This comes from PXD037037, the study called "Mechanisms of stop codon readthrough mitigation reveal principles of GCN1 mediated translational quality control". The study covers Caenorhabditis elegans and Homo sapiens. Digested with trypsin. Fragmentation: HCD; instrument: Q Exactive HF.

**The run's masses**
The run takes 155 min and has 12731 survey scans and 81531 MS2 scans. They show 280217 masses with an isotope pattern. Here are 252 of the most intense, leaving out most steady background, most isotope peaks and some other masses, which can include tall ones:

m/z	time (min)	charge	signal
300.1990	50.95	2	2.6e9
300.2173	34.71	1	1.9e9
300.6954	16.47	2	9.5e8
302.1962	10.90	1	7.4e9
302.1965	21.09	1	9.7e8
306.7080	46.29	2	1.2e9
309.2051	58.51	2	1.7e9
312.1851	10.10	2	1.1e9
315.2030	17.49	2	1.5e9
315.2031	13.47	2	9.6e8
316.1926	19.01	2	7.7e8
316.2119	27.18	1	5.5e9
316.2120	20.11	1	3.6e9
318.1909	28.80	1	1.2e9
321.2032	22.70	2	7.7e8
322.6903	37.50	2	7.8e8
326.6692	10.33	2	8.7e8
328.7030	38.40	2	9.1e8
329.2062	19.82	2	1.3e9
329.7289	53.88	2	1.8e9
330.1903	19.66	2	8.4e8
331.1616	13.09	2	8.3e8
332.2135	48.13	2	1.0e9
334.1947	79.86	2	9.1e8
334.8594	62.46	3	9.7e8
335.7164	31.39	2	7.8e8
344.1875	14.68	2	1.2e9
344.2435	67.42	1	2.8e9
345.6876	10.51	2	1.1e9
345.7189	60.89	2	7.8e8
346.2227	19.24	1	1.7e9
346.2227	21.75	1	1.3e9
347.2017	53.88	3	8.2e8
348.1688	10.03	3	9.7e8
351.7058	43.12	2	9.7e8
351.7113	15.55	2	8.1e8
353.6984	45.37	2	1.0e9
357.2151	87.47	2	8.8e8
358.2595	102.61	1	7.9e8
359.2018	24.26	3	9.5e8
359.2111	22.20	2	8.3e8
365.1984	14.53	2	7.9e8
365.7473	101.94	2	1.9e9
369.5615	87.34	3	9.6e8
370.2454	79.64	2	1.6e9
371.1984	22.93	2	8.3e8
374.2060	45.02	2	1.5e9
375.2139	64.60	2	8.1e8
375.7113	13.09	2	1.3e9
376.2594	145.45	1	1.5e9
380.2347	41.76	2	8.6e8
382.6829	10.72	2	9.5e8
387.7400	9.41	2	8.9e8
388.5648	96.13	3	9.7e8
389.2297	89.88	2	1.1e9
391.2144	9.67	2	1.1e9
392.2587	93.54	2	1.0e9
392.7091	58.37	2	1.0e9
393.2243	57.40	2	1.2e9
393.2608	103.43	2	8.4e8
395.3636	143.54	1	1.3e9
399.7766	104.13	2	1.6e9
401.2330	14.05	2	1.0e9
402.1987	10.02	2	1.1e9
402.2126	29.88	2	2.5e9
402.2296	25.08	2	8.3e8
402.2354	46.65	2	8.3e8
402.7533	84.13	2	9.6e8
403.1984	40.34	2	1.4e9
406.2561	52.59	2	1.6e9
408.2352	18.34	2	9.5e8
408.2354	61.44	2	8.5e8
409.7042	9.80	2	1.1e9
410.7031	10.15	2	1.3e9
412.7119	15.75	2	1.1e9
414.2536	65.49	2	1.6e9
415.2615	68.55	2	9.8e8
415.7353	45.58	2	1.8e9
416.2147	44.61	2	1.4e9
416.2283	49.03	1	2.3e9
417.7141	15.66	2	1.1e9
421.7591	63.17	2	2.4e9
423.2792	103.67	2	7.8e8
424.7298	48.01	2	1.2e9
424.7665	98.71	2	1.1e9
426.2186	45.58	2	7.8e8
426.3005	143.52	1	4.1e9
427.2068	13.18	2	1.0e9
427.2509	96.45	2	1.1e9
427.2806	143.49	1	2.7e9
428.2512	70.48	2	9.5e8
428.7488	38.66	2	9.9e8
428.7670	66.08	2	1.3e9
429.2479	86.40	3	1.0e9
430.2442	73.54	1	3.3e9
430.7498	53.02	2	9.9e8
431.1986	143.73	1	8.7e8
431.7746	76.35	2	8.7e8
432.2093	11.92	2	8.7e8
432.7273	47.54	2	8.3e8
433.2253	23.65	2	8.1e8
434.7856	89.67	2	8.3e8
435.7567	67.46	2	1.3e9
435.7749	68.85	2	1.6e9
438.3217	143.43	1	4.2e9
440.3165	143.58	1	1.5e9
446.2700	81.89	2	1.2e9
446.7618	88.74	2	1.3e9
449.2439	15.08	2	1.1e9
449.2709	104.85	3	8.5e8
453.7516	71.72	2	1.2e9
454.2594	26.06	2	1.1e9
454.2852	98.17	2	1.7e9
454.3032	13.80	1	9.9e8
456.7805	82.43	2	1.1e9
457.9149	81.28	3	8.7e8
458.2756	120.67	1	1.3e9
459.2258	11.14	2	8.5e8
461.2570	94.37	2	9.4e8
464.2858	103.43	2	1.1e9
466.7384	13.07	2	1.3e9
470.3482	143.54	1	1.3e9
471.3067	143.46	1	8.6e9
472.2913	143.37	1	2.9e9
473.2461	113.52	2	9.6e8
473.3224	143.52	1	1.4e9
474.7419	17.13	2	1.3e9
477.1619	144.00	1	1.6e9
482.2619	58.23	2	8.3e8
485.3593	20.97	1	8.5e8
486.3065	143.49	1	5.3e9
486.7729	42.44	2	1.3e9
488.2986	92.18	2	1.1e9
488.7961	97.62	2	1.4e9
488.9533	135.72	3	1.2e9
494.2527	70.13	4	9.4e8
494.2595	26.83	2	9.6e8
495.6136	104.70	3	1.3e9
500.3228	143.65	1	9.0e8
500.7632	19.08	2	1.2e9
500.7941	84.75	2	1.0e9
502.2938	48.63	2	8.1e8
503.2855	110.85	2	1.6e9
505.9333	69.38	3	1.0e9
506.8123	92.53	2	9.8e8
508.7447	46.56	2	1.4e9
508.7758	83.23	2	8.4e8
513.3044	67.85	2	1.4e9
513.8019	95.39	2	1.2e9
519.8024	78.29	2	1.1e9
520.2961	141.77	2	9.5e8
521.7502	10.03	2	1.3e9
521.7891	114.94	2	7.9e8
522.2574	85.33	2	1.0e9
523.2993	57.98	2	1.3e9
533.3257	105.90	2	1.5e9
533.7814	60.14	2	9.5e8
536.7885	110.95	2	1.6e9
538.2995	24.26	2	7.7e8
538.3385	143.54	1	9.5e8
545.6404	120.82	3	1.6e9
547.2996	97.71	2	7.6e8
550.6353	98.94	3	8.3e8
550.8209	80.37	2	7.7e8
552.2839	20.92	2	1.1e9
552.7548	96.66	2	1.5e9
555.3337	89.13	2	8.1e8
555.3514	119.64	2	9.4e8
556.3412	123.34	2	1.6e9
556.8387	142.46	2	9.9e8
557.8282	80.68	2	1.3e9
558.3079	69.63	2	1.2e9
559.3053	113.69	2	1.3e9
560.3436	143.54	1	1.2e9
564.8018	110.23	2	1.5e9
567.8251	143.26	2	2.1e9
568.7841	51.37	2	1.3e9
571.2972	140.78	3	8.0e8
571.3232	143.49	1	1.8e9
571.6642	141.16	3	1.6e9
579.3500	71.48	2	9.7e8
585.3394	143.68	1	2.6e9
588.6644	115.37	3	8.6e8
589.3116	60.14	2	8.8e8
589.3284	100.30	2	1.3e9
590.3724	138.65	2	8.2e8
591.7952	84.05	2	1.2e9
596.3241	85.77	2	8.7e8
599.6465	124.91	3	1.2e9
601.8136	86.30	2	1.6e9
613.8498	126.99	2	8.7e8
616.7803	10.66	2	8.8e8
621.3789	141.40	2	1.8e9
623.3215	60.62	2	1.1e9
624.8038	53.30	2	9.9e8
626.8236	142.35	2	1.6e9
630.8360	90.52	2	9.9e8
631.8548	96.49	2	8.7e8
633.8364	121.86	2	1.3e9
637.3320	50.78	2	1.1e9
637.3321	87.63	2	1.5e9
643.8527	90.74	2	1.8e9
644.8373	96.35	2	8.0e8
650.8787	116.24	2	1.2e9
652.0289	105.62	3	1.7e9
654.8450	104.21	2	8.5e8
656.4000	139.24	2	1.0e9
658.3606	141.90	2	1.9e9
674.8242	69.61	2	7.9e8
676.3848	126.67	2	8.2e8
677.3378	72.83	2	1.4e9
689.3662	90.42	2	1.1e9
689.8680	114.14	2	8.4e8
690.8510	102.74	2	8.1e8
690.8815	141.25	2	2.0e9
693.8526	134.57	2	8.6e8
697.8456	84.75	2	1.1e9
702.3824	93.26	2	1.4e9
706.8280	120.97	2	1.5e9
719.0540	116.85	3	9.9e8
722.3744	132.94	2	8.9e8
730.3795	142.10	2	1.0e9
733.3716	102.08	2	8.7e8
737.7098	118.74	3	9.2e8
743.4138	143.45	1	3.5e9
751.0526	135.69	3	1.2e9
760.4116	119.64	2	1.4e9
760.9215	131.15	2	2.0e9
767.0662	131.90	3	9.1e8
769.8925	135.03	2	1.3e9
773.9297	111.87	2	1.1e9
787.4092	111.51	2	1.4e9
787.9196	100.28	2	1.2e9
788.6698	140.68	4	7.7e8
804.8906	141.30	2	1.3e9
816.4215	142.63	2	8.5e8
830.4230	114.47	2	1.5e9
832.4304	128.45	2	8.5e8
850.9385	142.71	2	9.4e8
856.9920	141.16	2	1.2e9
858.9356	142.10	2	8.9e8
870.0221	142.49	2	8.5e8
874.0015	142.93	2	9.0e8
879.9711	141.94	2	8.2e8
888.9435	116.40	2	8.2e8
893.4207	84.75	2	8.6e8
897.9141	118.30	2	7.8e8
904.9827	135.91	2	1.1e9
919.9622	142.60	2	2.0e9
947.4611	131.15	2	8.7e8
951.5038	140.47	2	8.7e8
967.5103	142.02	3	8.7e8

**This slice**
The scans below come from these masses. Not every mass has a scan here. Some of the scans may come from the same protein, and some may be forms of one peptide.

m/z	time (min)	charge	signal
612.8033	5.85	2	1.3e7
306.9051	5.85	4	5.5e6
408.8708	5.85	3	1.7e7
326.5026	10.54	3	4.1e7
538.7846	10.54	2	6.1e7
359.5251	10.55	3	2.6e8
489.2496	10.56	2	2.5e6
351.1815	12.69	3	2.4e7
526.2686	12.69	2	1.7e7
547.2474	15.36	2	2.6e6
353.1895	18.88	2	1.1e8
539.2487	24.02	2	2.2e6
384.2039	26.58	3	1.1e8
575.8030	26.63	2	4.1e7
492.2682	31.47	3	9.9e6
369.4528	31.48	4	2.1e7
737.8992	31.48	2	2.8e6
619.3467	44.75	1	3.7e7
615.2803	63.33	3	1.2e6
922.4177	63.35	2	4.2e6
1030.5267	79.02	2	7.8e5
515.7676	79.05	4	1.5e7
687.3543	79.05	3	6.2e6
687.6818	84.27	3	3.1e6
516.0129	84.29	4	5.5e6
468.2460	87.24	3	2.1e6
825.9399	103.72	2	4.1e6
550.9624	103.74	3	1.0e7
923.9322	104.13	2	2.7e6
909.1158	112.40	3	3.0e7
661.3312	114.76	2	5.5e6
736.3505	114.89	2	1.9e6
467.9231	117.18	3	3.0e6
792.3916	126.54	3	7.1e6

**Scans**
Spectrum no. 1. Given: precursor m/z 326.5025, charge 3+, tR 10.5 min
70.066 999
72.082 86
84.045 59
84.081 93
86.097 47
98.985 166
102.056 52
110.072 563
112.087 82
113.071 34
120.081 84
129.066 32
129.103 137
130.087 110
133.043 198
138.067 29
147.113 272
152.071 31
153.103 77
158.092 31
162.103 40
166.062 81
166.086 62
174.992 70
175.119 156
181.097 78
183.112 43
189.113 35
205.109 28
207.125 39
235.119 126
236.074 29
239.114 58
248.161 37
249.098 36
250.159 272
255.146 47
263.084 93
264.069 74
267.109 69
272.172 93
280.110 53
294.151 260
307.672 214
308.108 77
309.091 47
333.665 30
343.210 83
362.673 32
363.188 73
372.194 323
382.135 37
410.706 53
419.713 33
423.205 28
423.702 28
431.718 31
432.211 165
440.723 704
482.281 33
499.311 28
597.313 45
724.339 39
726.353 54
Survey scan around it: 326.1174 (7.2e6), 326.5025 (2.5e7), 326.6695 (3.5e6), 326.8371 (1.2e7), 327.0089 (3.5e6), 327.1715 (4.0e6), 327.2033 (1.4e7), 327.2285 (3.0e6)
Candidate: PHEDRAPR [very strong, 99%]
Protein: Plectin/eS10 N-terminal domain-containing protein (rps-10, O01869)
Matched peaks:
* 70.066 = immonium P
* 84.045 = immonium E-H2O
* 102.056 = immonium E
* 110.072 = immonium H
* 112.087 = immonium R-NH3
* 158.092 = y1-NH3
* 175.119 = y1
* 207.125 = a2
* 235.119 = b2
* 239.114 = int. HE-CO
* 249.098 = int. HE-H2O
* 250.159 = y4 2+
* 255.146 = y2-NH3
* 267.109 = int. HE
* 272.172 = y2
* 294.151 = y7 3+
* 307.672 = y5 2+
* 343.210 = y3
* 363.188 = y6-H2O 2+
* 372.194 = y6 2+
* 382.135 = int. HED
* 431.718 = y7-H2O 2+
* 432.211 = y7-NH3 2+
* 440.723 = y7 2+
* 482.281 = y4-NH3
* 499.311 = y4
* 597.313 = y5-NH3
* 726.353 = y6-NH3

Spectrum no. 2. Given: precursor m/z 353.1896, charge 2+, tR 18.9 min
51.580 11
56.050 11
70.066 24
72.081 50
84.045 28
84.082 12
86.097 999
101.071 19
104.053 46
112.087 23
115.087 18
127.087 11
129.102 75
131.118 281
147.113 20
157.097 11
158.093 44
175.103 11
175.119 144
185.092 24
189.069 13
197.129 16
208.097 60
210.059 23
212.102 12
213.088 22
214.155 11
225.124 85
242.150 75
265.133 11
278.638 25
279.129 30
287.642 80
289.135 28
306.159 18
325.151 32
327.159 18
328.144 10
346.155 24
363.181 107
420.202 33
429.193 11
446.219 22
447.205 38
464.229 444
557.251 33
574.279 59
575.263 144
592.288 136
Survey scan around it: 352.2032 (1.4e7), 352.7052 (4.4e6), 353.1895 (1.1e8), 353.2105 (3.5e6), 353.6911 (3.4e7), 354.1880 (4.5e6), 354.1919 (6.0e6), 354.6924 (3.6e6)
Candidate: unknown

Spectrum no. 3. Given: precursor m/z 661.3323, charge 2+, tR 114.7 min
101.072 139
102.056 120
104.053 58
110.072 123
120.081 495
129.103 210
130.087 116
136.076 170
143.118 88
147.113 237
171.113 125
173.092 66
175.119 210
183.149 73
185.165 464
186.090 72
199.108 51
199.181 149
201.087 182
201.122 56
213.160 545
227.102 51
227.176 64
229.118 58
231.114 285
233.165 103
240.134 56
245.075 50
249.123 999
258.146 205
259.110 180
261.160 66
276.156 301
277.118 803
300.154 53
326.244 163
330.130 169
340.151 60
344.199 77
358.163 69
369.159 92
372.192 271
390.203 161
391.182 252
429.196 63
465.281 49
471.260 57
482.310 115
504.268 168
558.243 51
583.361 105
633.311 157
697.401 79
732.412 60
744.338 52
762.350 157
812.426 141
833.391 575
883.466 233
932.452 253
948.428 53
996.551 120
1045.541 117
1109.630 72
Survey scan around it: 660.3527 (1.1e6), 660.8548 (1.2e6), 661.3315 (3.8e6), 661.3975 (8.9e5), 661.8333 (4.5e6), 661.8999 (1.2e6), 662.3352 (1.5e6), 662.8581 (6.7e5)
Candidate: EFLVAEELDEK [very strong, 99%]
Protein: Multidrug resistance protein mrp-7 (mrp-7, Q9U2G5)
Matched peaks:
* 102.056 = a1
* 120.081 = immonium F
* 129.103 = y1-H2O
* 130.087 = y1-NH3
* 143.118 = int. VA-CO
* 147.113 = y1
* 171.113 = int. VA
* 173.092 = int. AE-CO
* 185.165 = int. LV-CO
* 201.087 = int. AE
* 201.122 = int. LD-CO
* 213.160 = int. LV
* 229.118 = int. LD
* 233.165 = int. FL-CO
* 245.075 = int. DE
* 249.123 = a2
* 258.146 = y2-H2O
* 259.110 = b2-H2O
* 261.160 = int. FL
* 276.156 = y2
* 277.118 = b2
* 300.154 = int. VAE
* 330.130 = int. AEE
* 340.151 = int. ELD-H2O
* 358.163 = int. ELD
* 372.192 = b3-H2O
* 390.203 = b3
* 391.182 = y3
* 429.196 = int. VAEE
* 471.260 = b4-H2O
* 504.268 = y4
* 633.311 = y5
* 744.338 = y6-H2O
* 762.350 = y6
* 833.391 = y7
* 932.452 = y8
* 1045.541 = y9

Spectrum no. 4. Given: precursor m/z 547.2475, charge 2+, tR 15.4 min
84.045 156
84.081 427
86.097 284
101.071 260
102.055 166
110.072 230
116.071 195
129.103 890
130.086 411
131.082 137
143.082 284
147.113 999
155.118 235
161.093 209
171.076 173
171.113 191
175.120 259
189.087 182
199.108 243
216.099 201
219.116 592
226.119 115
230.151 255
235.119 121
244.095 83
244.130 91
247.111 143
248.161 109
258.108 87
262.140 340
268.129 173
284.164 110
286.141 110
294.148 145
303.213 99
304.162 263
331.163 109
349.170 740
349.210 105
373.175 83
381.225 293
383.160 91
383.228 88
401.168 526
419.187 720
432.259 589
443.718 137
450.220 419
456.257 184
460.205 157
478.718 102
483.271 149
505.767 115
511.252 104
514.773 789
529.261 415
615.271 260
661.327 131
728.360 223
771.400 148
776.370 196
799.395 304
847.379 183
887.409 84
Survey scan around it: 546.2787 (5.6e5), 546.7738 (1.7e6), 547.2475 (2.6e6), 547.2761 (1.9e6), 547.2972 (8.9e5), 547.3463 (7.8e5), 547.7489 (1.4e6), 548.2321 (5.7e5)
Candidate: M[Oxidation]VADAAEQDK [strong, 90%]
Protein: Multidrug resistance protein mrp-7 (mrp-7, Q9U2G5)
Matched peaks:
* 84.045 = immonium E-H2O
* 84.081 = immonium K-NH3
* 101.071 = immonium Q
* 102.055 = immonium E
* 129.103 = y1-H2O
* 130.086 = y1-NH3
* 147.113 = y1
* 219.116 = a2
* 244.130 = y2-H2O
* 247.111 = b2
* 262.140 = y2
* 331.163 = y6 2+
* 373.175 = y3-NH3
* 511.252 = b6-CH4SO
* 847.379 = y8

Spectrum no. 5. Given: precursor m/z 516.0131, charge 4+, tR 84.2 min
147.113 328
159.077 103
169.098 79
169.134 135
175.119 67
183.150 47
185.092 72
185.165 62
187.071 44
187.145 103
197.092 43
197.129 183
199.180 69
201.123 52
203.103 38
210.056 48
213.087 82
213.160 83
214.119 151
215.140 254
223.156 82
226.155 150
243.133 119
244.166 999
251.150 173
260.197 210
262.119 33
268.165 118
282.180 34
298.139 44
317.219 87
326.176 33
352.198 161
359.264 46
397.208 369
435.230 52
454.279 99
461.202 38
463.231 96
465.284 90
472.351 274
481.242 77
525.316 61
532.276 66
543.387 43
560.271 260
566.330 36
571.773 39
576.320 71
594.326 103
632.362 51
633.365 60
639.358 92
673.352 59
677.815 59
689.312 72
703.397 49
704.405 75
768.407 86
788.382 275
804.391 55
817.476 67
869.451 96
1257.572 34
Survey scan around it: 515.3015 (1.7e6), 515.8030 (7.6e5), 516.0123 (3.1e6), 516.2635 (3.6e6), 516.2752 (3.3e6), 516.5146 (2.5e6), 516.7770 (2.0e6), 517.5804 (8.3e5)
Candidate: IETIHLPDN[Deamidated]GTTENAHGLK [strong, 95%]
Protein: Phosphatidylinositol transfer protein N-terminal domain-containing protein (CELE_Y54F10AR.1, Q965T2)
Matched peaks:
* 147.113 = y1
* 215.140 = a2
* 243.133 = b2
* 260.197 = y2
* 317.219 = y3
* 326.176 = b3-H2O
* 352.198 = int. TIH
* 435.230 = y8 2+
* 454.279 = y4
* 463.231 = int. HLPD
* 465.284 = int. TIHL
* 481.242 = int. ETIH
* 525.316 = y5
* 566.330 = a5
* 571.773 = y11 2+
* 576.320 = b5-H2O
* 594.326 = b5
* 639.358 = y6
* 677.815 = y13 2+
* 768.407 = y7
* 804.391 = b15 2+
* 869.451 = y8
* 1257.572 = y12

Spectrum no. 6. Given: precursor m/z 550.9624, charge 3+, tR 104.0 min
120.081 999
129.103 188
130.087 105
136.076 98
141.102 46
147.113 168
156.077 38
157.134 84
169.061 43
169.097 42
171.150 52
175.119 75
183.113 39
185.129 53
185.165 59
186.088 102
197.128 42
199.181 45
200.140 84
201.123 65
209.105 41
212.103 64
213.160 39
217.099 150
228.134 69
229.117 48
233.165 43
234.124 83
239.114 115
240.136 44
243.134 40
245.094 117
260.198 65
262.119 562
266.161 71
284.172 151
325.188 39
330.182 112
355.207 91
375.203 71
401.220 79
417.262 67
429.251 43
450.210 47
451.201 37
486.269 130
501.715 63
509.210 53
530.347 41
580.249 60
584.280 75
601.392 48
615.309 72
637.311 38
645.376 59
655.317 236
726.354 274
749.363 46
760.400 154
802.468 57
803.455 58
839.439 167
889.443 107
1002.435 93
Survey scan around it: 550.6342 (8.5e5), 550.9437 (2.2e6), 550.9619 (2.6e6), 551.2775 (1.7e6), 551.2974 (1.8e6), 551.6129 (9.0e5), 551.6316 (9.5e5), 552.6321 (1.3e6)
Candidate: THPNIEGVSN[Deamidated]LEVIK [moderate, 80%]
Protein: Plectin/eS10 N-terminal domain-containing protein (rps-10, O01869), if the peptide is right
Matched peaks:
* 129.103 = y1-H2O
* 130.087 = y1-NH3
* 147.113 = y1
* 217.099 = b4-NH3 2+
* 239.114 = b2
* 260.198 = y2
* 450.210 = b4
* 601.392 = y5
* 749.363 = b7
* 803.455 = y7

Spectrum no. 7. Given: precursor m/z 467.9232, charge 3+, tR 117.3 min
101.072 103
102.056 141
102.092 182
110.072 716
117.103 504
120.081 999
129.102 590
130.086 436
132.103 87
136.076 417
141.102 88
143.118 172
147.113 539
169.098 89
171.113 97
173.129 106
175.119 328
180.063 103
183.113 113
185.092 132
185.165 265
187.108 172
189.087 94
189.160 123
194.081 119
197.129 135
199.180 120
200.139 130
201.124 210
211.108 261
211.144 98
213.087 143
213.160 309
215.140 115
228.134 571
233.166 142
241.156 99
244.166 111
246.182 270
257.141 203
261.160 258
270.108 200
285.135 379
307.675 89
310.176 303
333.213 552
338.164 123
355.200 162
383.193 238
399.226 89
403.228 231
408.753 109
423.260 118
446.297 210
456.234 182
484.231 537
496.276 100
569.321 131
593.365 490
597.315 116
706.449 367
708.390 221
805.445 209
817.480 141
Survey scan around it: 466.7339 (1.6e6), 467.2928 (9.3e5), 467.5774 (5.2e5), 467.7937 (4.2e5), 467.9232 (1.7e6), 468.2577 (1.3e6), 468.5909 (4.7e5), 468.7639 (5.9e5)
Candidate: HFAAGLPDGLLYK [very strong, 99%]
Protein: Multidrug resistance protein mrp-7 (mrp-7, Q9U2G5)
Matched peaks:
* 110.072 = immonium H
* 120.081 = immonium F
* 129.102 = y1-H2O
* 130.086 = y1-NH3
* 136.076 = immonium Y
* 147.113 = y1
* 257.141 = a2
* 270.108 = int. PDG
* 285.135 = b2
* 310.176 = y2
* 338.164 = b3-H2O
* 383.193 = int. GLPD
* 399.226 = int. DGLL
* 403.228 = y7 2+
* 423.260 = y3
* 456.234 = a5
* 484.231 = b5
* 496.276 = int. PDGLL
* 569.321 = a6
* 593.365 = y5
* 597.315 = b6
* 708.390 = y6
* 805.445 = y7

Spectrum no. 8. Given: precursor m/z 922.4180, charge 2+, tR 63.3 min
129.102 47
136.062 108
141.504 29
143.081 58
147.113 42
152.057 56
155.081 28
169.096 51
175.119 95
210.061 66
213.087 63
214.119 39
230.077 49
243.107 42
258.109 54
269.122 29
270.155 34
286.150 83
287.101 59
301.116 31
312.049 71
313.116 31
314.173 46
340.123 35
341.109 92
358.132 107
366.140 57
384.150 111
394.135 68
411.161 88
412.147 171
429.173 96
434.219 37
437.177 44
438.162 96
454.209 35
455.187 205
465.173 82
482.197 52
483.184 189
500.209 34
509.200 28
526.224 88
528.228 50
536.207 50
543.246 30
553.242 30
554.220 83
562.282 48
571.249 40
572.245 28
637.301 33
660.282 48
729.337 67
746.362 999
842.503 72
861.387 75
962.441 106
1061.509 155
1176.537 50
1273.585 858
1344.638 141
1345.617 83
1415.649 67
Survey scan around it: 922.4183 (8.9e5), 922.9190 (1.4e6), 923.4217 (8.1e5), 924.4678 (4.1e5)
Candidate: AAGNDAAPDVTDPSQMQR [very strong, 99%]
Protein: Mitochondrial import receptor subunit TOM20 homolog (tomm-20, Q19766)
Matched peaks:
* 143.081 = b2
* 169.096 = int. AP
* 175.119 = y1
* 213.087 = int. PD
* 230.077 = int. ND
* 243.107 = int. AGN
* 258.109 = int. DAA
* 286.150 = y2-NH3
* 287.101 = int. GND
* 301.116 = int. NDA
* 411.161 = b5-H2O
* 412.147 = b5-NH3
* 429.173 = b5
* 434.219 = y3
* 482.197 = b6-H2O
* 483.184 = b6-NH3
* 500.209 = b6
* 528.228 = int. PDVTD
* 553.242 = b7-H2O
* 554.220 = b7-NH3
* 562.282 = y4
* 571.249 = b7
* 637.301 = y11 2+
* 729.337 = y6-NH3
* 746.362 = y6
* 861.387 = y7
* 962.441 = y8
* 1061.509 = y9
* 1176.537 = y10
* 1273.585 = y11
* 1344.638 = y12
* 1415.649 = y13

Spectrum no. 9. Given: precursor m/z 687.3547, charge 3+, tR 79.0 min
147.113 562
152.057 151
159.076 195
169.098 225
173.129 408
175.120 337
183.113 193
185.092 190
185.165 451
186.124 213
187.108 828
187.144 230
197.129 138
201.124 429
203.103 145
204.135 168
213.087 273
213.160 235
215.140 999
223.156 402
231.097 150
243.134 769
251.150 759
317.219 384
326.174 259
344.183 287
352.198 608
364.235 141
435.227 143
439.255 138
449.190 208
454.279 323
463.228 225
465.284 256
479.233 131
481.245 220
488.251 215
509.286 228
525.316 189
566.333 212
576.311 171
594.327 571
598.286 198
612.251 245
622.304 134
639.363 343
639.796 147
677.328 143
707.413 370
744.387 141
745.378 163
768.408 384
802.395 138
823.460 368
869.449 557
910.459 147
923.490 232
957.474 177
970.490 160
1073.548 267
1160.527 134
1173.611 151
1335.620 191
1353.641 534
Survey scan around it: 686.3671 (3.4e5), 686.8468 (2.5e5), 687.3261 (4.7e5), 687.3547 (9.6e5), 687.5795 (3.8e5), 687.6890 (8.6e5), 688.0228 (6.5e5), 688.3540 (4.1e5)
Against scan 5, the neutral mass is about 0.98 Da lighter. Recurring here: that scan's y1, y3, y4, y5, y6, y7, y8 and y8 2+. Moved by the same mass, divided by the ion's charge: scan 5's y13 2+ to 677.328.
Candidate: IETIHLPDNGTTENAHGLK [very strong, 98%]
Protein: Phosphatidylinositol transfer protein N-terminal domain-containing protein (CELE_Y54F10AR.1, Q965T2)
Matched peaks:
* 147.113 = y1
* 159.076 = int. GT
* 185.092 = int. PD-CO
* 203.103 = int. TT
* 213.087 = int. PD
* 215.140 = a2
* 223.156 = int. IH-CO
* 231.097 = int. ET
* 243.134 = b2
* 251.150 = int. IH
* 317.219 = y3
* 326.174 = b3-H2O
* 344.183 = b3
* 352.198 = int. TIH
* 364.235 = int. IHL
* 435.227 = y8 2+
* 439.255 = b4-H2O
* 454.279 = y4
* 463.228 = int. HLPD
* 465.284 = int. TIHL
* 481.245 = int. ETIH
* 525.316 = y5
* 566.333 = a5
* 576.311 = b5-H2O
* 594.327 = b5
* 639.363 = y6
* 677.328 = y13 2+
* 707.413 = b6
* 768.408 = y7
* 802.395 = y15 2+
* 869.449 = y8
* 957.474 = b18 2+
* 970.490 = y9
* 1335.620 = y13-H2O
* 1353.641 = y13

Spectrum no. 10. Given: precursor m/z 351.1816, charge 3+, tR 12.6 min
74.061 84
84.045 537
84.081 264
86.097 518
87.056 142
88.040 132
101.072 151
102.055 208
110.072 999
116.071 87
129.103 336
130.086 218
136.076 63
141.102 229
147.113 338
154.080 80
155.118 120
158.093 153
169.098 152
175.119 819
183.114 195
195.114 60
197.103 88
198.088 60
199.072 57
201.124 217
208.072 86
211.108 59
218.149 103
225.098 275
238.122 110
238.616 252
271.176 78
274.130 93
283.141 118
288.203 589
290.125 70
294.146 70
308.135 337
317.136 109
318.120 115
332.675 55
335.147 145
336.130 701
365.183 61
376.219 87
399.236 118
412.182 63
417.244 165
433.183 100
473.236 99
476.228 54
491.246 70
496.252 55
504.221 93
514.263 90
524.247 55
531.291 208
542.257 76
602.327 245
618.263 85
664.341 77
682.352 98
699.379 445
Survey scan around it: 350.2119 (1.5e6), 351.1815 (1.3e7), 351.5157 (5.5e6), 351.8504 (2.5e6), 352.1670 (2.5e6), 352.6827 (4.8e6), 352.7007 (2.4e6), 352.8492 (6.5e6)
Candidate: QSHPANELR [very strong, 99%]
Protein: Ras GTPase-activating protein-binding protein gtbp-1 (gtbp-1, Q21351)
Matched peaks:
* 84.045 = immonium E-H2O
* 86.097 = immonium L/I
* 87.056 = immonium N
* 101.072 = a1
* 102.055 = immonium E
* 110.072 = immonium H
* 141.102 = int. PA-CO
* 158.093 = y1-NH3
* 169.098 = int. PA
* 175.119 = y1
* 197.103 = int. SH-CO
* 198.088 = b2-H2O
* 199.072 = b2-NH3
* 225.098 = int. SH
* 271.176 = y2-NH3
* 283.141 = int. PAN
* 288.203 = y2
* 335.147 = b3-H2O
* 336.130 = b3-NH3
* 399.236 = y3-H2O
* 412.182 = int. PANE
* 417.244 = y3
* 433.183 = b4-NH3
* 504.221 = b5-NH3
* 514.263 = y4-NH3
* 531.291 = y4
* 602.327 = y5
* 618.263 = b6-NH3
* 682.352 = y6-NH3
* 699.379 = y6

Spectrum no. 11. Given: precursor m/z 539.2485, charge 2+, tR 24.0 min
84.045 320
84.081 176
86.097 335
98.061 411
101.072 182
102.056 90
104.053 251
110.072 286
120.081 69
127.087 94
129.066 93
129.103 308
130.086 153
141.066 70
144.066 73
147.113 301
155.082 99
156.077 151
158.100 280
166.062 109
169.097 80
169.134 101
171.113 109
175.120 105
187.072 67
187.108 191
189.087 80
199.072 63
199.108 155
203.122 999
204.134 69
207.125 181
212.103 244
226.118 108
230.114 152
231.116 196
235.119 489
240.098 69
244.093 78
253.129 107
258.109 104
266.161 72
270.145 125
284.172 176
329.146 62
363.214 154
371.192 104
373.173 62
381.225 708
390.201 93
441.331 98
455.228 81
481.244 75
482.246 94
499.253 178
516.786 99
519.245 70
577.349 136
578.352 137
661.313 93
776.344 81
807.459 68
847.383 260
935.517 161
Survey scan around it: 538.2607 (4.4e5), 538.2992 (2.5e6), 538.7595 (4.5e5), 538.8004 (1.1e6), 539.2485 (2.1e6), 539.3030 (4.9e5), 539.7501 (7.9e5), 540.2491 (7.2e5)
Relative to scan 4, the neutral mass is about 16.00 Da lighter. Shared peaks include that scan's y1 and y8. Shifted by that mass: scan 4's b2 to 231.116.
Candidate: MVADAAEQDK [very strong, 99%]
Protein: Multidrug resistance protein mrp-7 (mrp-7, Q9U2G5)
Matched peaks:
* 84.045 = immonium E-H2O
* 84.081 = immonium K-NH3
* 101.072 = immonium Q
* 102.056 = immonium E
* 104.053 = immonium M
* 129.103 = y1-H2O
* 130.086 = y1-NH3
* 147.113 = y1
* 203.122 = a2
* 231.116 = b2
* 258.109 = int. ADA
* 329.146 = int. AEQ
* 373.173 = y3-NH3
* 390.201 = y3
* 519.245 = y4
* 661.313 = y6
* 776.344 = y7
* 847.383 = y8

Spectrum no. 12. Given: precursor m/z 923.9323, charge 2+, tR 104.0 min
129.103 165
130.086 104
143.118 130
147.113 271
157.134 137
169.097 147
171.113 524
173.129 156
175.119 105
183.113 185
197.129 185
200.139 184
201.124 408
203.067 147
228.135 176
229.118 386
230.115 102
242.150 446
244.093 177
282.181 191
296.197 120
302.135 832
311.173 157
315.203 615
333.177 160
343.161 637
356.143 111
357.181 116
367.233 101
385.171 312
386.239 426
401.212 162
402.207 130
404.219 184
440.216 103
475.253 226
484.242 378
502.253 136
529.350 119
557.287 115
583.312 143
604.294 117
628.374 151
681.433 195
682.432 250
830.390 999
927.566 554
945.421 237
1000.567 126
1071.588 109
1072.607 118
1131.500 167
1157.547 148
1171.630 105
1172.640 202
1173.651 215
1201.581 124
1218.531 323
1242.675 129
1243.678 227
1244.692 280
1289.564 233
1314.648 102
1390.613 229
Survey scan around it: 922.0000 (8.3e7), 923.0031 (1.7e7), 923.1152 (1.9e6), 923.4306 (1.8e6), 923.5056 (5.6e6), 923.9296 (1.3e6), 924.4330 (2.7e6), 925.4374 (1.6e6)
Candidate: VENLTASWDPEEAAGEK at M+1 [very strong, 99%]
Protein: Multidrug resistance protein mrp-7 (mrp-7, Q9U2G5)
Matched peaks:
* 129.103 = y1-H2O
* 130.086 = y1-NH3
* 147.113 = y1
* 201.124 = a2
* 229.118 = b2
* 333.177 = y3
* 343.161 = b3
* 356.143 = int. PEE
* 404.219 = y4
* 475.253 = y5
* 557.287 = b5
* 604.294 = y6
* 830.390 = y8
* 945.421 = y9
* 1131.500 = y10
* 1218.531 = y11
* 1289.564 = y12
* 1390.613 = y13

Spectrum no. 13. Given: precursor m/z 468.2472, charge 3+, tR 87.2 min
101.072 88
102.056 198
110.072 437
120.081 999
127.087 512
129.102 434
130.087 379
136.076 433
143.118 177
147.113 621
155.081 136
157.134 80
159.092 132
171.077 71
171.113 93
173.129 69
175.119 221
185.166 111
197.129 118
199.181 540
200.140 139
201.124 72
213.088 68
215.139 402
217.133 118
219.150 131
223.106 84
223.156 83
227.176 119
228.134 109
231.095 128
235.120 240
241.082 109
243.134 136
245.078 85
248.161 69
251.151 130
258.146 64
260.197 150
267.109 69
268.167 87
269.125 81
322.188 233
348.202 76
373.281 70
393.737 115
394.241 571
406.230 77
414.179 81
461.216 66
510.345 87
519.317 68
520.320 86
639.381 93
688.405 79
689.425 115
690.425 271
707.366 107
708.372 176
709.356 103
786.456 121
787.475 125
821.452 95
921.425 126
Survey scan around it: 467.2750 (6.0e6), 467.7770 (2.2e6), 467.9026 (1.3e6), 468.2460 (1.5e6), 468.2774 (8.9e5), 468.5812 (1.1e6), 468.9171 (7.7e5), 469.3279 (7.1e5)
Candidate: IEESGTFEHLIK [very strong, 99%]
Protein: Multidrug resistance protein mrp-7 (mrp-7, Q9U2G5)
Matched peaks:
* 102.056 = immonium E
* 110.072 = immonium H
* 120.081 = immonium F
* 129.102 = y1-H2O
* 130.087 = y1-NH3
* 147.113 = y1
* 215.139 = a2
* 243.134 = b2
* 260.197 = y2
* 373.281 = y3
* 414.179 = int. FEH
* 510.345 = y4
* 639.381 = y5
* 786.456 = y6

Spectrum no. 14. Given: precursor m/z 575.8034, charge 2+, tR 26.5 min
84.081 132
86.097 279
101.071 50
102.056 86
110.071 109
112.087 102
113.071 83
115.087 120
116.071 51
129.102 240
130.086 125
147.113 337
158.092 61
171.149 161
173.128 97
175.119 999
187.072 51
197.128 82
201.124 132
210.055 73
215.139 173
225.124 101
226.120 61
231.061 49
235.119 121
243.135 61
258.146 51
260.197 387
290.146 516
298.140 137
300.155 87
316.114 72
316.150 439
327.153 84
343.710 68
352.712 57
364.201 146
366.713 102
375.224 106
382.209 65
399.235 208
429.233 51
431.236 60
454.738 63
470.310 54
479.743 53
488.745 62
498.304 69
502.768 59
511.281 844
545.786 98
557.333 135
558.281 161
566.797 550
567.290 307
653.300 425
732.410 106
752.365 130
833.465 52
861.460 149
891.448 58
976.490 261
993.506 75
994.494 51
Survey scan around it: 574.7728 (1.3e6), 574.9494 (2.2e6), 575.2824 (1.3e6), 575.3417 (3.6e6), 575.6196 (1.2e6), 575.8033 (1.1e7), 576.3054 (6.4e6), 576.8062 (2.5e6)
Candidate: EIRVPHEDR [very strong, 99%]
Protein: Plectin/eS10 N-terminal domain-containing protein (rps-10, O01869)
Matched peaks:
* 86.097 = immonium L/I
* 102.056 = a1
* 110.071 = immonium H
* 112.087 = immonium R-NH3
* 158.092 = y1-NH3
* 175.119 = y1
* 197.128 = int. VP
* 215.139 = a2
* 225.124 = b2-H2O
* 235.119 = int. PH
* 243.135 = b2
* 290.146 = y2
* 327.153 = y5 2+
* 366.713 = b6 2+
* 382.209 = b3-NH3
* 399.235 = b3
* 431.236 = b7 2+
* 454.738 = y7 2+
* 470.310 = a4
* 479.743 = b8-H2O 2+
* 488.745 = b8 2+
* 498.304 = b4
* 502.768 = y8-NH3 2+
* 511.281 = y8 2+
* 566.797 = precursor-H2O 2+
* 567.290 = precursor-NH3 2+
* 653.300 = y5
* 732.410 = b6
* 752.365 = y6
* 833.465 = a7
* 861.460 = b7
* 891.448 = y7-NH3
* 976.490 = b8

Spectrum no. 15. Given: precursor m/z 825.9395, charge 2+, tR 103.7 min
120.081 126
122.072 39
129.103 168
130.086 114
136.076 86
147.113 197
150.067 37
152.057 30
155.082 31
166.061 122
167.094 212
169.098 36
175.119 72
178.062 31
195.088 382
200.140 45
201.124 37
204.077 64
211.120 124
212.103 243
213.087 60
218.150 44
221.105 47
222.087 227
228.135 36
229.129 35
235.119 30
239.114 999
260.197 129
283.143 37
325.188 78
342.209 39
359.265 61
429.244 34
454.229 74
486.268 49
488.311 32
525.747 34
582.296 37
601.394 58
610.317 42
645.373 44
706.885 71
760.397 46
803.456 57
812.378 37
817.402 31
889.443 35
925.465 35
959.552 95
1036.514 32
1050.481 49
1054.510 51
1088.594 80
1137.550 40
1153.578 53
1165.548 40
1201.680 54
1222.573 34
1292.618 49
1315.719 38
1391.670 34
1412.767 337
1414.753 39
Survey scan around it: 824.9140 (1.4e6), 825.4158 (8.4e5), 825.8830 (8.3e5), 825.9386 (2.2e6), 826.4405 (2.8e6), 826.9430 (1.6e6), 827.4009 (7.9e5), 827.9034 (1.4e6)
Candidate: THPNIEGVSN[Deamidated]LEVIK [very strong, 98%]
Protein: Plectin/eS10 N-terminal domain-containing protein (rps-10, O01869)
Matched peaks:
* 129.103 = y1-H2O
* 130.086 = y1-NH3
* 147.113 = y1
* 200.140 = int. NI-CO
* 211.120 = a2
* 212.103 = int. PN
* 221.105 = b2-H2O
* 228.135 = int. NI
* 235.119 = int. HP
* 239.114 = b2
* 260.197 = y2
* 325.188 = int. PNI
* 359.265 = y3
* 454.229 = int. PNIE
* 488.311 = y4
* 525.747 = b10 2+
* 582.296 = b11 2+
* 601.394 = y5
* 610.317 = int. PNIEGV
* 706.885 = y13 2+
* 803.456 = y7
* 959.552 = y9
* 1050.481 = b10
* 1088.594 = y10
* 1201.680 = y11
* 1292.618 = b12
* 1315.719 = y12
* 1391.670 = b13
* 1412.767 = y13

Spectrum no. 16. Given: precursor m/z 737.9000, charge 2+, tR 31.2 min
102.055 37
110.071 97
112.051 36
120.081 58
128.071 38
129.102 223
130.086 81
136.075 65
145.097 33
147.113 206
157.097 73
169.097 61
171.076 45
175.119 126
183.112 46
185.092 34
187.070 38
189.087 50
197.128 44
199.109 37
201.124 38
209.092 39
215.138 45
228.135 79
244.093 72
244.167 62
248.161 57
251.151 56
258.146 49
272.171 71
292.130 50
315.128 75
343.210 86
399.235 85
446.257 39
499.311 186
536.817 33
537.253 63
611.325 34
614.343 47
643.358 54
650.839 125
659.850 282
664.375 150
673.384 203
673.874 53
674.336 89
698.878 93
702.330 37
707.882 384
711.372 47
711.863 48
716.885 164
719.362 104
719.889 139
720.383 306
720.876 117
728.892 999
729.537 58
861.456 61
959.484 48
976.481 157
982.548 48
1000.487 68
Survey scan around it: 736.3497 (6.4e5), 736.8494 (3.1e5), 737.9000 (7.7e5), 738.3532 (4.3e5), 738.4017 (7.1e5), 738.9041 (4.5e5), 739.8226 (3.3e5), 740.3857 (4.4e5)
Compared with scan 14, the neutral mass is about 324.19 Da heavier. The peaks in common include scan 14's b3, b7, b8 and y1. Moved by the same mass, divided by the ion's charge: that scan's b8 2+ to 650.839 (b11 2+ here), y2 to 614.343 (y5 here), y8 2+ to 673.384 (y11 2+ here).
Candidate: EIRVPHEDRAPR [very strong, 99%]
Protein: Plectin/eS10 N-terminal domain-containing protein (rps-10, O01869)
Matched peaks:
* 102.055 = a1
* 110.071 = immonium H
* 175.119 = y1
* 215.138 = a2
* 272.171 = y2
* 343.210 = y3
* 399.235 = b3
* 499.311 = y4
* 614.343 = y5
* 650.839 = b11 2+
* 664.375 = y11-H2O 2+
* 673.384 = y11 2+
* 728.892 = precursor-H2O 2+
* 861.456 = b7
* 959.484 = y8-H2O
* 976.481 = b8

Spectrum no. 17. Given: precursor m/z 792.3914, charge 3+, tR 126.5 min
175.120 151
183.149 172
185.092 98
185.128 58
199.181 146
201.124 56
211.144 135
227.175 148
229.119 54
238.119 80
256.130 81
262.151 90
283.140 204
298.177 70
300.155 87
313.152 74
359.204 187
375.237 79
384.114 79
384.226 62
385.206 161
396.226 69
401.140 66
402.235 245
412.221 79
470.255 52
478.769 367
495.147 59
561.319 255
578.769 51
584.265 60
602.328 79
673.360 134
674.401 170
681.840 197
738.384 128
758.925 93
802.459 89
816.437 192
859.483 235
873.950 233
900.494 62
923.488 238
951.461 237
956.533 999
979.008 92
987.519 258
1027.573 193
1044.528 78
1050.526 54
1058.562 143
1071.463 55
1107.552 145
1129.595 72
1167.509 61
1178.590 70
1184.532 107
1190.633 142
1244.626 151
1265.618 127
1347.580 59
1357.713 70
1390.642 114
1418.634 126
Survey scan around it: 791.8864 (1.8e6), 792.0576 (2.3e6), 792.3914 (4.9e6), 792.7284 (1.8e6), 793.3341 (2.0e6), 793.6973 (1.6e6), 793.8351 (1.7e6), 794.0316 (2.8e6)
Candidate: GDNNQVDDRGLYAPGQLWLSR at M+1 [very strong, 99%]
Protein: Signal peptidase complex catalytic subunit SEC11 (sec-11, Q9N3D0)
Matched peaks:
* 175.120 = y1
* 201.124 = int. LS
* 262.151 = y2
* 283.140 = int. PGQ
* 375.237 = y3
* 384.114 = b4-NH3
* 396.226 = int. PGQL
* 401.140 = b4
* 470.255 = y8-NH3 2+
* 478.769 = y8 2+
* 561.319 = y4
* 674.401 = y5
* 758.925 = y13 2+
* 802.459 = y6
* 816.437 = y14 2+
* 859.483 = y7
* 873.950 = y15 2+
* 923.488 = y16 2+
* 956.533 = y8
* 979.008 = y17-NH3 2+
* 987.519 = y17 2+
* 1027.573 = y9
* 1044.528 = y18 2+
* 1167.509 = b11-NH3
* 1184.532 = b11
* 1190.633 = y10
* 1390.642 = a13
* 1418.634 = b13

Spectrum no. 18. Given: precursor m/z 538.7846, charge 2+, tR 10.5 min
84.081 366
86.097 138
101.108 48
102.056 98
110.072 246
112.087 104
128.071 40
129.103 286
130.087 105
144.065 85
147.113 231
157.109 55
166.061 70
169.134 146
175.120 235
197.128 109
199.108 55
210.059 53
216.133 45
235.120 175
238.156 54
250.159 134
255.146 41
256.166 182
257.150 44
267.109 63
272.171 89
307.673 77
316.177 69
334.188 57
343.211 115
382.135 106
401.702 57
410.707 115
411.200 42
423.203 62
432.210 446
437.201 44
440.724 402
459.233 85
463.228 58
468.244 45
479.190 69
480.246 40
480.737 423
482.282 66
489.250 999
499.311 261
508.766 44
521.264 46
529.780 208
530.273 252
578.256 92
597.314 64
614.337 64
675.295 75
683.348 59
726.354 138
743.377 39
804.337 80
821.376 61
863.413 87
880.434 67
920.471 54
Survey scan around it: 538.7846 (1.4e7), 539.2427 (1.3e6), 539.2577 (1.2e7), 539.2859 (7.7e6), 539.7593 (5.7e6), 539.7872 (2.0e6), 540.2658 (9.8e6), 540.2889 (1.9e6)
Against scan 1, the neutral mass is about 99.07 Da heavier. The two peak together, so the shorter may have broken off the longer in the ion source. Recurring here: scan 1's y1, y2, y3, y4, y4 2+, y5 2+ and y7 2+. Shifted by that mass: scan 1's b2 to 334.188 (b3 here).
Candidate: VPHEDRAPR [very strong, 99%]
Protein: Plectin/eS10 N-terminal domain-containing protein (rps-10, O01869)
Matched peaks:
* 102.056 = immonium E
* 110.072 = immonium H
* 112.087 = immonium R-NH3
* 157.109 = y1-H2O
* 169.134 = a2
* 175.120 = y1
* 197.128 = b2
* 235.120 = int. PH
* 250.159 = y4 2+
* 255.146 = y2-NH3
* 267.109 = int. HE
* 272.171 = y2
* 307.673 = y5 2+
* 316.177 = b3-H2O
* 334.188 = b3
* 343.211 = y3
* 382.135 = int. HED
* 432.210 = y7-NH3 2+
* 440.724 = y7 2+
* 463.228 = b4
* 479.190 = int. PHED
* 480.246 = y8-H2O 2+
* 480.737 = y8-NH3 2+
* 482.282 = y4-NH3
* 489.250 = y8 2+
* 499.311 = y4
* 529.780 = precursor-H2O 2+
* 530.273 = precursor-NH3 2+
* 578.256 = b5
* 597.314 = y5-NH3
* 614.337 = y5
* 726.354 = y6-NH3
* 743.377 = y6
* 863.413 = y7-NH3
* 880.434 = y7

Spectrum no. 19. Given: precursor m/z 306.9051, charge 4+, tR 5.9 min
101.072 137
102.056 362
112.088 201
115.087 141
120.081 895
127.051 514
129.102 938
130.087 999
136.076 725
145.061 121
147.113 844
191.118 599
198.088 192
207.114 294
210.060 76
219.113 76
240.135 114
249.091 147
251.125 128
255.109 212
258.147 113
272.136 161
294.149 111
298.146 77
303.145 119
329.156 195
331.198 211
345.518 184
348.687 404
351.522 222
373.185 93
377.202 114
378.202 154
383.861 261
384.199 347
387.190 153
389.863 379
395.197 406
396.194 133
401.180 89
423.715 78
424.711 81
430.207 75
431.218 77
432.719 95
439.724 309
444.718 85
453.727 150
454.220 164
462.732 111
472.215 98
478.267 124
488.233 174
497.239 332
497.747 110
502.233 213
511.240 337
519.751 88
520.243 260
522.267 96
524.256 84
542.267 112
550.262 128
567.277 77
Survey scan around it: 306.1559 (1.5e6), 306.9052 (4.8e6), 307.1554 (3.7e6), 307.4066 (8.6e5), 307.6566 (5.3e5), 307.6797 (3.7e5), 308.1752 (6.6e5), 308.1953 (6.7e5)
Candidate: GDREAYRTEK [very strong, 99%]
Protein: Plectin/eS10 N-terminal domain-containing protein (rps-10, O01869)
Matched peaks:
* 102.056 = immonium E
* 112.088 = immonium R-NH3
* 129.102 = y1-H2O
* 130.087 = y1-NH3
* 136.076 = immonium Y
* 145.061 = a2
* 147.113 = y1
* 258.147 = y2-H2O
* 329.156 = b3
* 348.687 = y5 2+
* 351.522 = y8 3+
* 377.202 = y3
* 389.863 = y9 3+
* 401.180 = int. DRE
* 439.724 = y7-H2O 2+
* 472.215 = int. DREA
* 550.262 = int. YRTE

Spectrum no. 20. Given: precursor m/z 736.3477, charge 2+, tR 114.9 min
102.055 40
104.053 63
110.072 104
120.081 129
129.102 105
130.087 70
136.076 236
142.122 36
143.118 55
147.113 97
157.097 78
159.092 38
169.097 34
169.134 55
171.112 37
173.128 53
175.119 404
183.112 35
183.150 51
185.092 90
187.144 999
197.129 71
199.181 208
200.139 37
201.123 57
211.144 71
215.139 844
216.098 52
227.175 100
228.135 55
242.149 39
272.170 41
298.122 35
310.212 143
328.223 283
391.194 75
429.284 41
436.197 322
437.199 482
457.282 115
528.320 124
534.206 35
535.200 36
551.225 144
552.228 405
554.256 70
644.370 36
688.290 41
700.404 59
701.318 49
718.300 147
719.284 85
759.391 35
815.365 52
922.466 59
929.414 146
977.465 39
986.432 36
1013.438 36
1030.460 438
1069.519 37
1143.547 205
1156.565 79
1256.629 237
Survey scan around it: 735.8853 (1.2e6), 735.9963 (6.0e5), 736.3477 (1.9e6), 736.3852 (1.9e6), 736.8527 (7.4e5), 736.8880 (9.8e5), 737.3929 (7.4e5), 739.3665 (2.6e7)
Candidate: SPMSFYDTTPLGR [very strong, 98%]
Protein: Multidrug resistance protein mrp-7 (mrp-7, Q9U2G5)
Matched peaks:
* 104.053 = immonium M
* 120.081 = immonium F
* 136.076 = immonium Y
* 157.097 = a2
* 175.119 = y1
* 185.092 = b2
* 298.122 = b3-H2O
* 644.370 = y6
* 759.391 = y7
* 922.466 = y8
* 1069.519 = y9
* 1156.565 = y10
Probable second peptide in the scan: TILITNNFYTDR, charge 2, m/z 735.89; its peaks: b2 215.139, b3 328.223, y3 391.194, y4 554.256, y6 815.365, y7 929.414, y8 1030.460, y9 1143.547, y10 1256.629

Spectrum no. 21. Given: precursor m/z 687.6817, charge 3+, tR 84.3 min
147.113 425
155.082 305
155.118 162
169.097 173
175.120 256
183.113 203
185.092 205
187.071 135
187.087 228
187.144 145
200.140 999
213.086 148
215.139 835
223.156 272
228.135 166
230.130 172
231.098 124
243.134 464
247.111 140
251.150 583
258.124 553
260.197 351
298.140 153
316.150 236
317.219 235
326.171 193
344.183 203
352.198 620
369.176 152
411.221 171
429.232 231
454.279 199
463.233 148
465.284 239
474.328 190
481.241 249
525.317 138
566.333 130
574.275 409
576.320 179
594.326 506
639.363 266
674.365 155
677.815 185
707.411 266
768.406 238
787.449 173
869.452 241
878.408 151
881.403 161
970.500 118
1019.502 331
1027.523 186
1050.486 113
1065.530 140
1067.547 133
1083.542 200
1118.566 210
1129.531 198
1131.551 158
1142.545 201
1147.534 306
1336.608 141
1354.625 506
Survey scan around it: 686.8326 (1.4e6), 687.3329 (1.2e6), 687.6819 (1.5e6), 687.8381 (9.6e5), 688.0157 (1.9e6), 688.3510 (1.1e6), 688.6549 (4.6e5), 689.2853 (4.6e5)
Same neutral mass as scan 5, in a different charge state and at about the same time. Recurring here: scan 5's y2, y3, y4, y5, y6, y7, y8 and y13 2+.
Candidate: IETIHLPDN[Deamidated]GTTENAHGLK [very strong, 98%]
Protein: Phosphatidylinositol transfer protein N-terminal domain-containing protein (CELE_Y54F10AR.1, Q965T2)
Matched peaks:
* 147.113 = y1
* 215.139 = a2
* 243.134 = b2
* 260.197 = y2
* 317.219 = y3
* 326.171 = b3-H2O
* 344.183 = b3
* 352.198 = int. TIH
* 454.279 = y4
* 463.233 = int. HLPD
* 465.284 = int. TIHL
* 481.241 = int. ETIH
* 525.317 = y5
* 566.333 = a5
* 576.320 = b5-H2O
* 594.326 = b5
* 639.363 = y6
* 677.815 = y13 2+
* 707.411 = b6
* 768.406 = y7
* 869.452 = y8
* 970.500 = y9
* 1027.523 = y10
* 1142.545 = y11
* 1336.608 = y13-H2O
* 1354.625 = y13

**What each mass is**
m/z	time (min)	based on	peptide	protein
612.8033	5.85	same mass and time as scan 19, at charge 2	GDREAYRTEK	rps-10
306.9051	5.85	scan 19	GDREAYRTEK	rps-10
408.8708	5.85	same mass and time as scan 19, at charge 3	GDREAYRTEK	rps-10
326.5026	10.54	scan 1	PHEDRAPR	rps-10
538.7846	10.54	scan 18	VPHEDRAPR	rps-10
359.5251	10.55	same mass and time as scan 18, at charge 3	VPHEDRAPR	rps-10
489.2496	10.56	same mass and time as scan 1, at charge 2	PHEDRAPR	rps-10
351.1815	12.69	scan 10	QSHPANELR	gtbp-1
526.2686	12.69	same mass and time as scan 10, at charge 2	QSHPANELR	gtbp-1
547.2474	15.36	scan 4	M[Oxidation]VADAAEQDK	mrp-7
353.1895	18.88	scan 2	unknown	-
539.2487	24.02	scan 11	MVADAAEQDK	mrp-7
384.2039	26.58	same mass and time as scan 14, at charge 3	EIRVPHEDR	rps-10
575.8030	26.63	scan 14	EIRVPHEDR	rps-10
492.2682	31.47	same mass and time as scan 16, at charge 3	EIRVPHEDRAPR	rps-10
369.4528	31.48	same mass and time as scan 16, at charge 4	EIRVPHEDRAPR	rps-10
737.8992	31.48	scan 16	EIRVPHEDRAPR	rps-10
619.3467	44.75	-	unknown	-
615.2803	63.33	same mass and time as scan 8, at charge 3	AAGNDAAPDVTDPSQMQR	tomm-20
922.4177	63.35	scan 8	AAGNDAAPDVTDPSQMQR	tomm-20
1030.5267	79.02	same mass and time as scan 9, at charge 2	IETIHLPDNGTTENAHGLK	Phosphatidylinositol transfer protein N-terminal domain-containing protein (Q965T2)
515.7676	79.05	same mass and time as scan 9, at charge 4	IETIHLPDNGTTENAHGLK	Phosphatidylinositol transfer protein N-terminal domain-containing protein (Q965T2)
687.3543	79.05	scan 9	IETIHLPDNGTTENAHGLK	Phosphatidylinositol transfer protein N-terminal domain-containing protein (Q965T2)
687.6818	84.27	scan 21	IETIHLPDN[Deamidated]GTTENAHGLK	Phosphatidylinositol transfer protein N-terminal domain-containing protein (Q965T2)
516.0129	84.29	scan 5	IETIHLPDN[Deamidated]GTTENAHGLK	Phosphatidylinositol transfer protein N-terminal domain-containing protein (Q965T2)
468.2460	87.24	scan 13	IEESGTFEHLIK	mrp-7
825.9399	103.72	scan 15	THPNIEGVSN[Deamidated]LEVIK	rps-10
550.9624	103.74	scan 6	THPNIEGVSN[Deamidated]LEVIK (uncertain)	rps-10, if the peptide is right
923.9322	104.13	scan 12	VENLTASWDPEEAAGEK at M+1	mrp-7
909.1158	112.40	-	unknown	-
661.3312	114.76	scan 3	EFLVAEELDEK	mrp-7
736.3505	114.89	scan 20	SPMSFYDTTPLGR	mrp-7
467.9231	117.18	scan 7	HFAAGLPDGLLYK	mrp-7
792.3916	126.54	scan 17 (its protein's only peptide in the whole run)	GDNNQVDDRGLYAPGQLWLSR at M+1	sec-11 (rests on one peptide)

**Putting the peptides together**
- Scans 1, 14, 15, 16, 18 and 19: 6 peptides of Plectin/eS10 N-terminal domain-containing protein (rps-10, O01869). These scans cover residues 31-45, 98-109 and 116-125 of its 149 residues. Scan 6 may belong here too.
- Scans 3, 4, 7, 11, 12, 13 and 20: 6 peptides of Multidrug resistance protein mrp-7 (mrp-7, Q9U2G5). These scans cover residues 597-607, 624-640, 827-838, 1045-1057, 1399-1411 and 1514-1523 of its 1525 residues.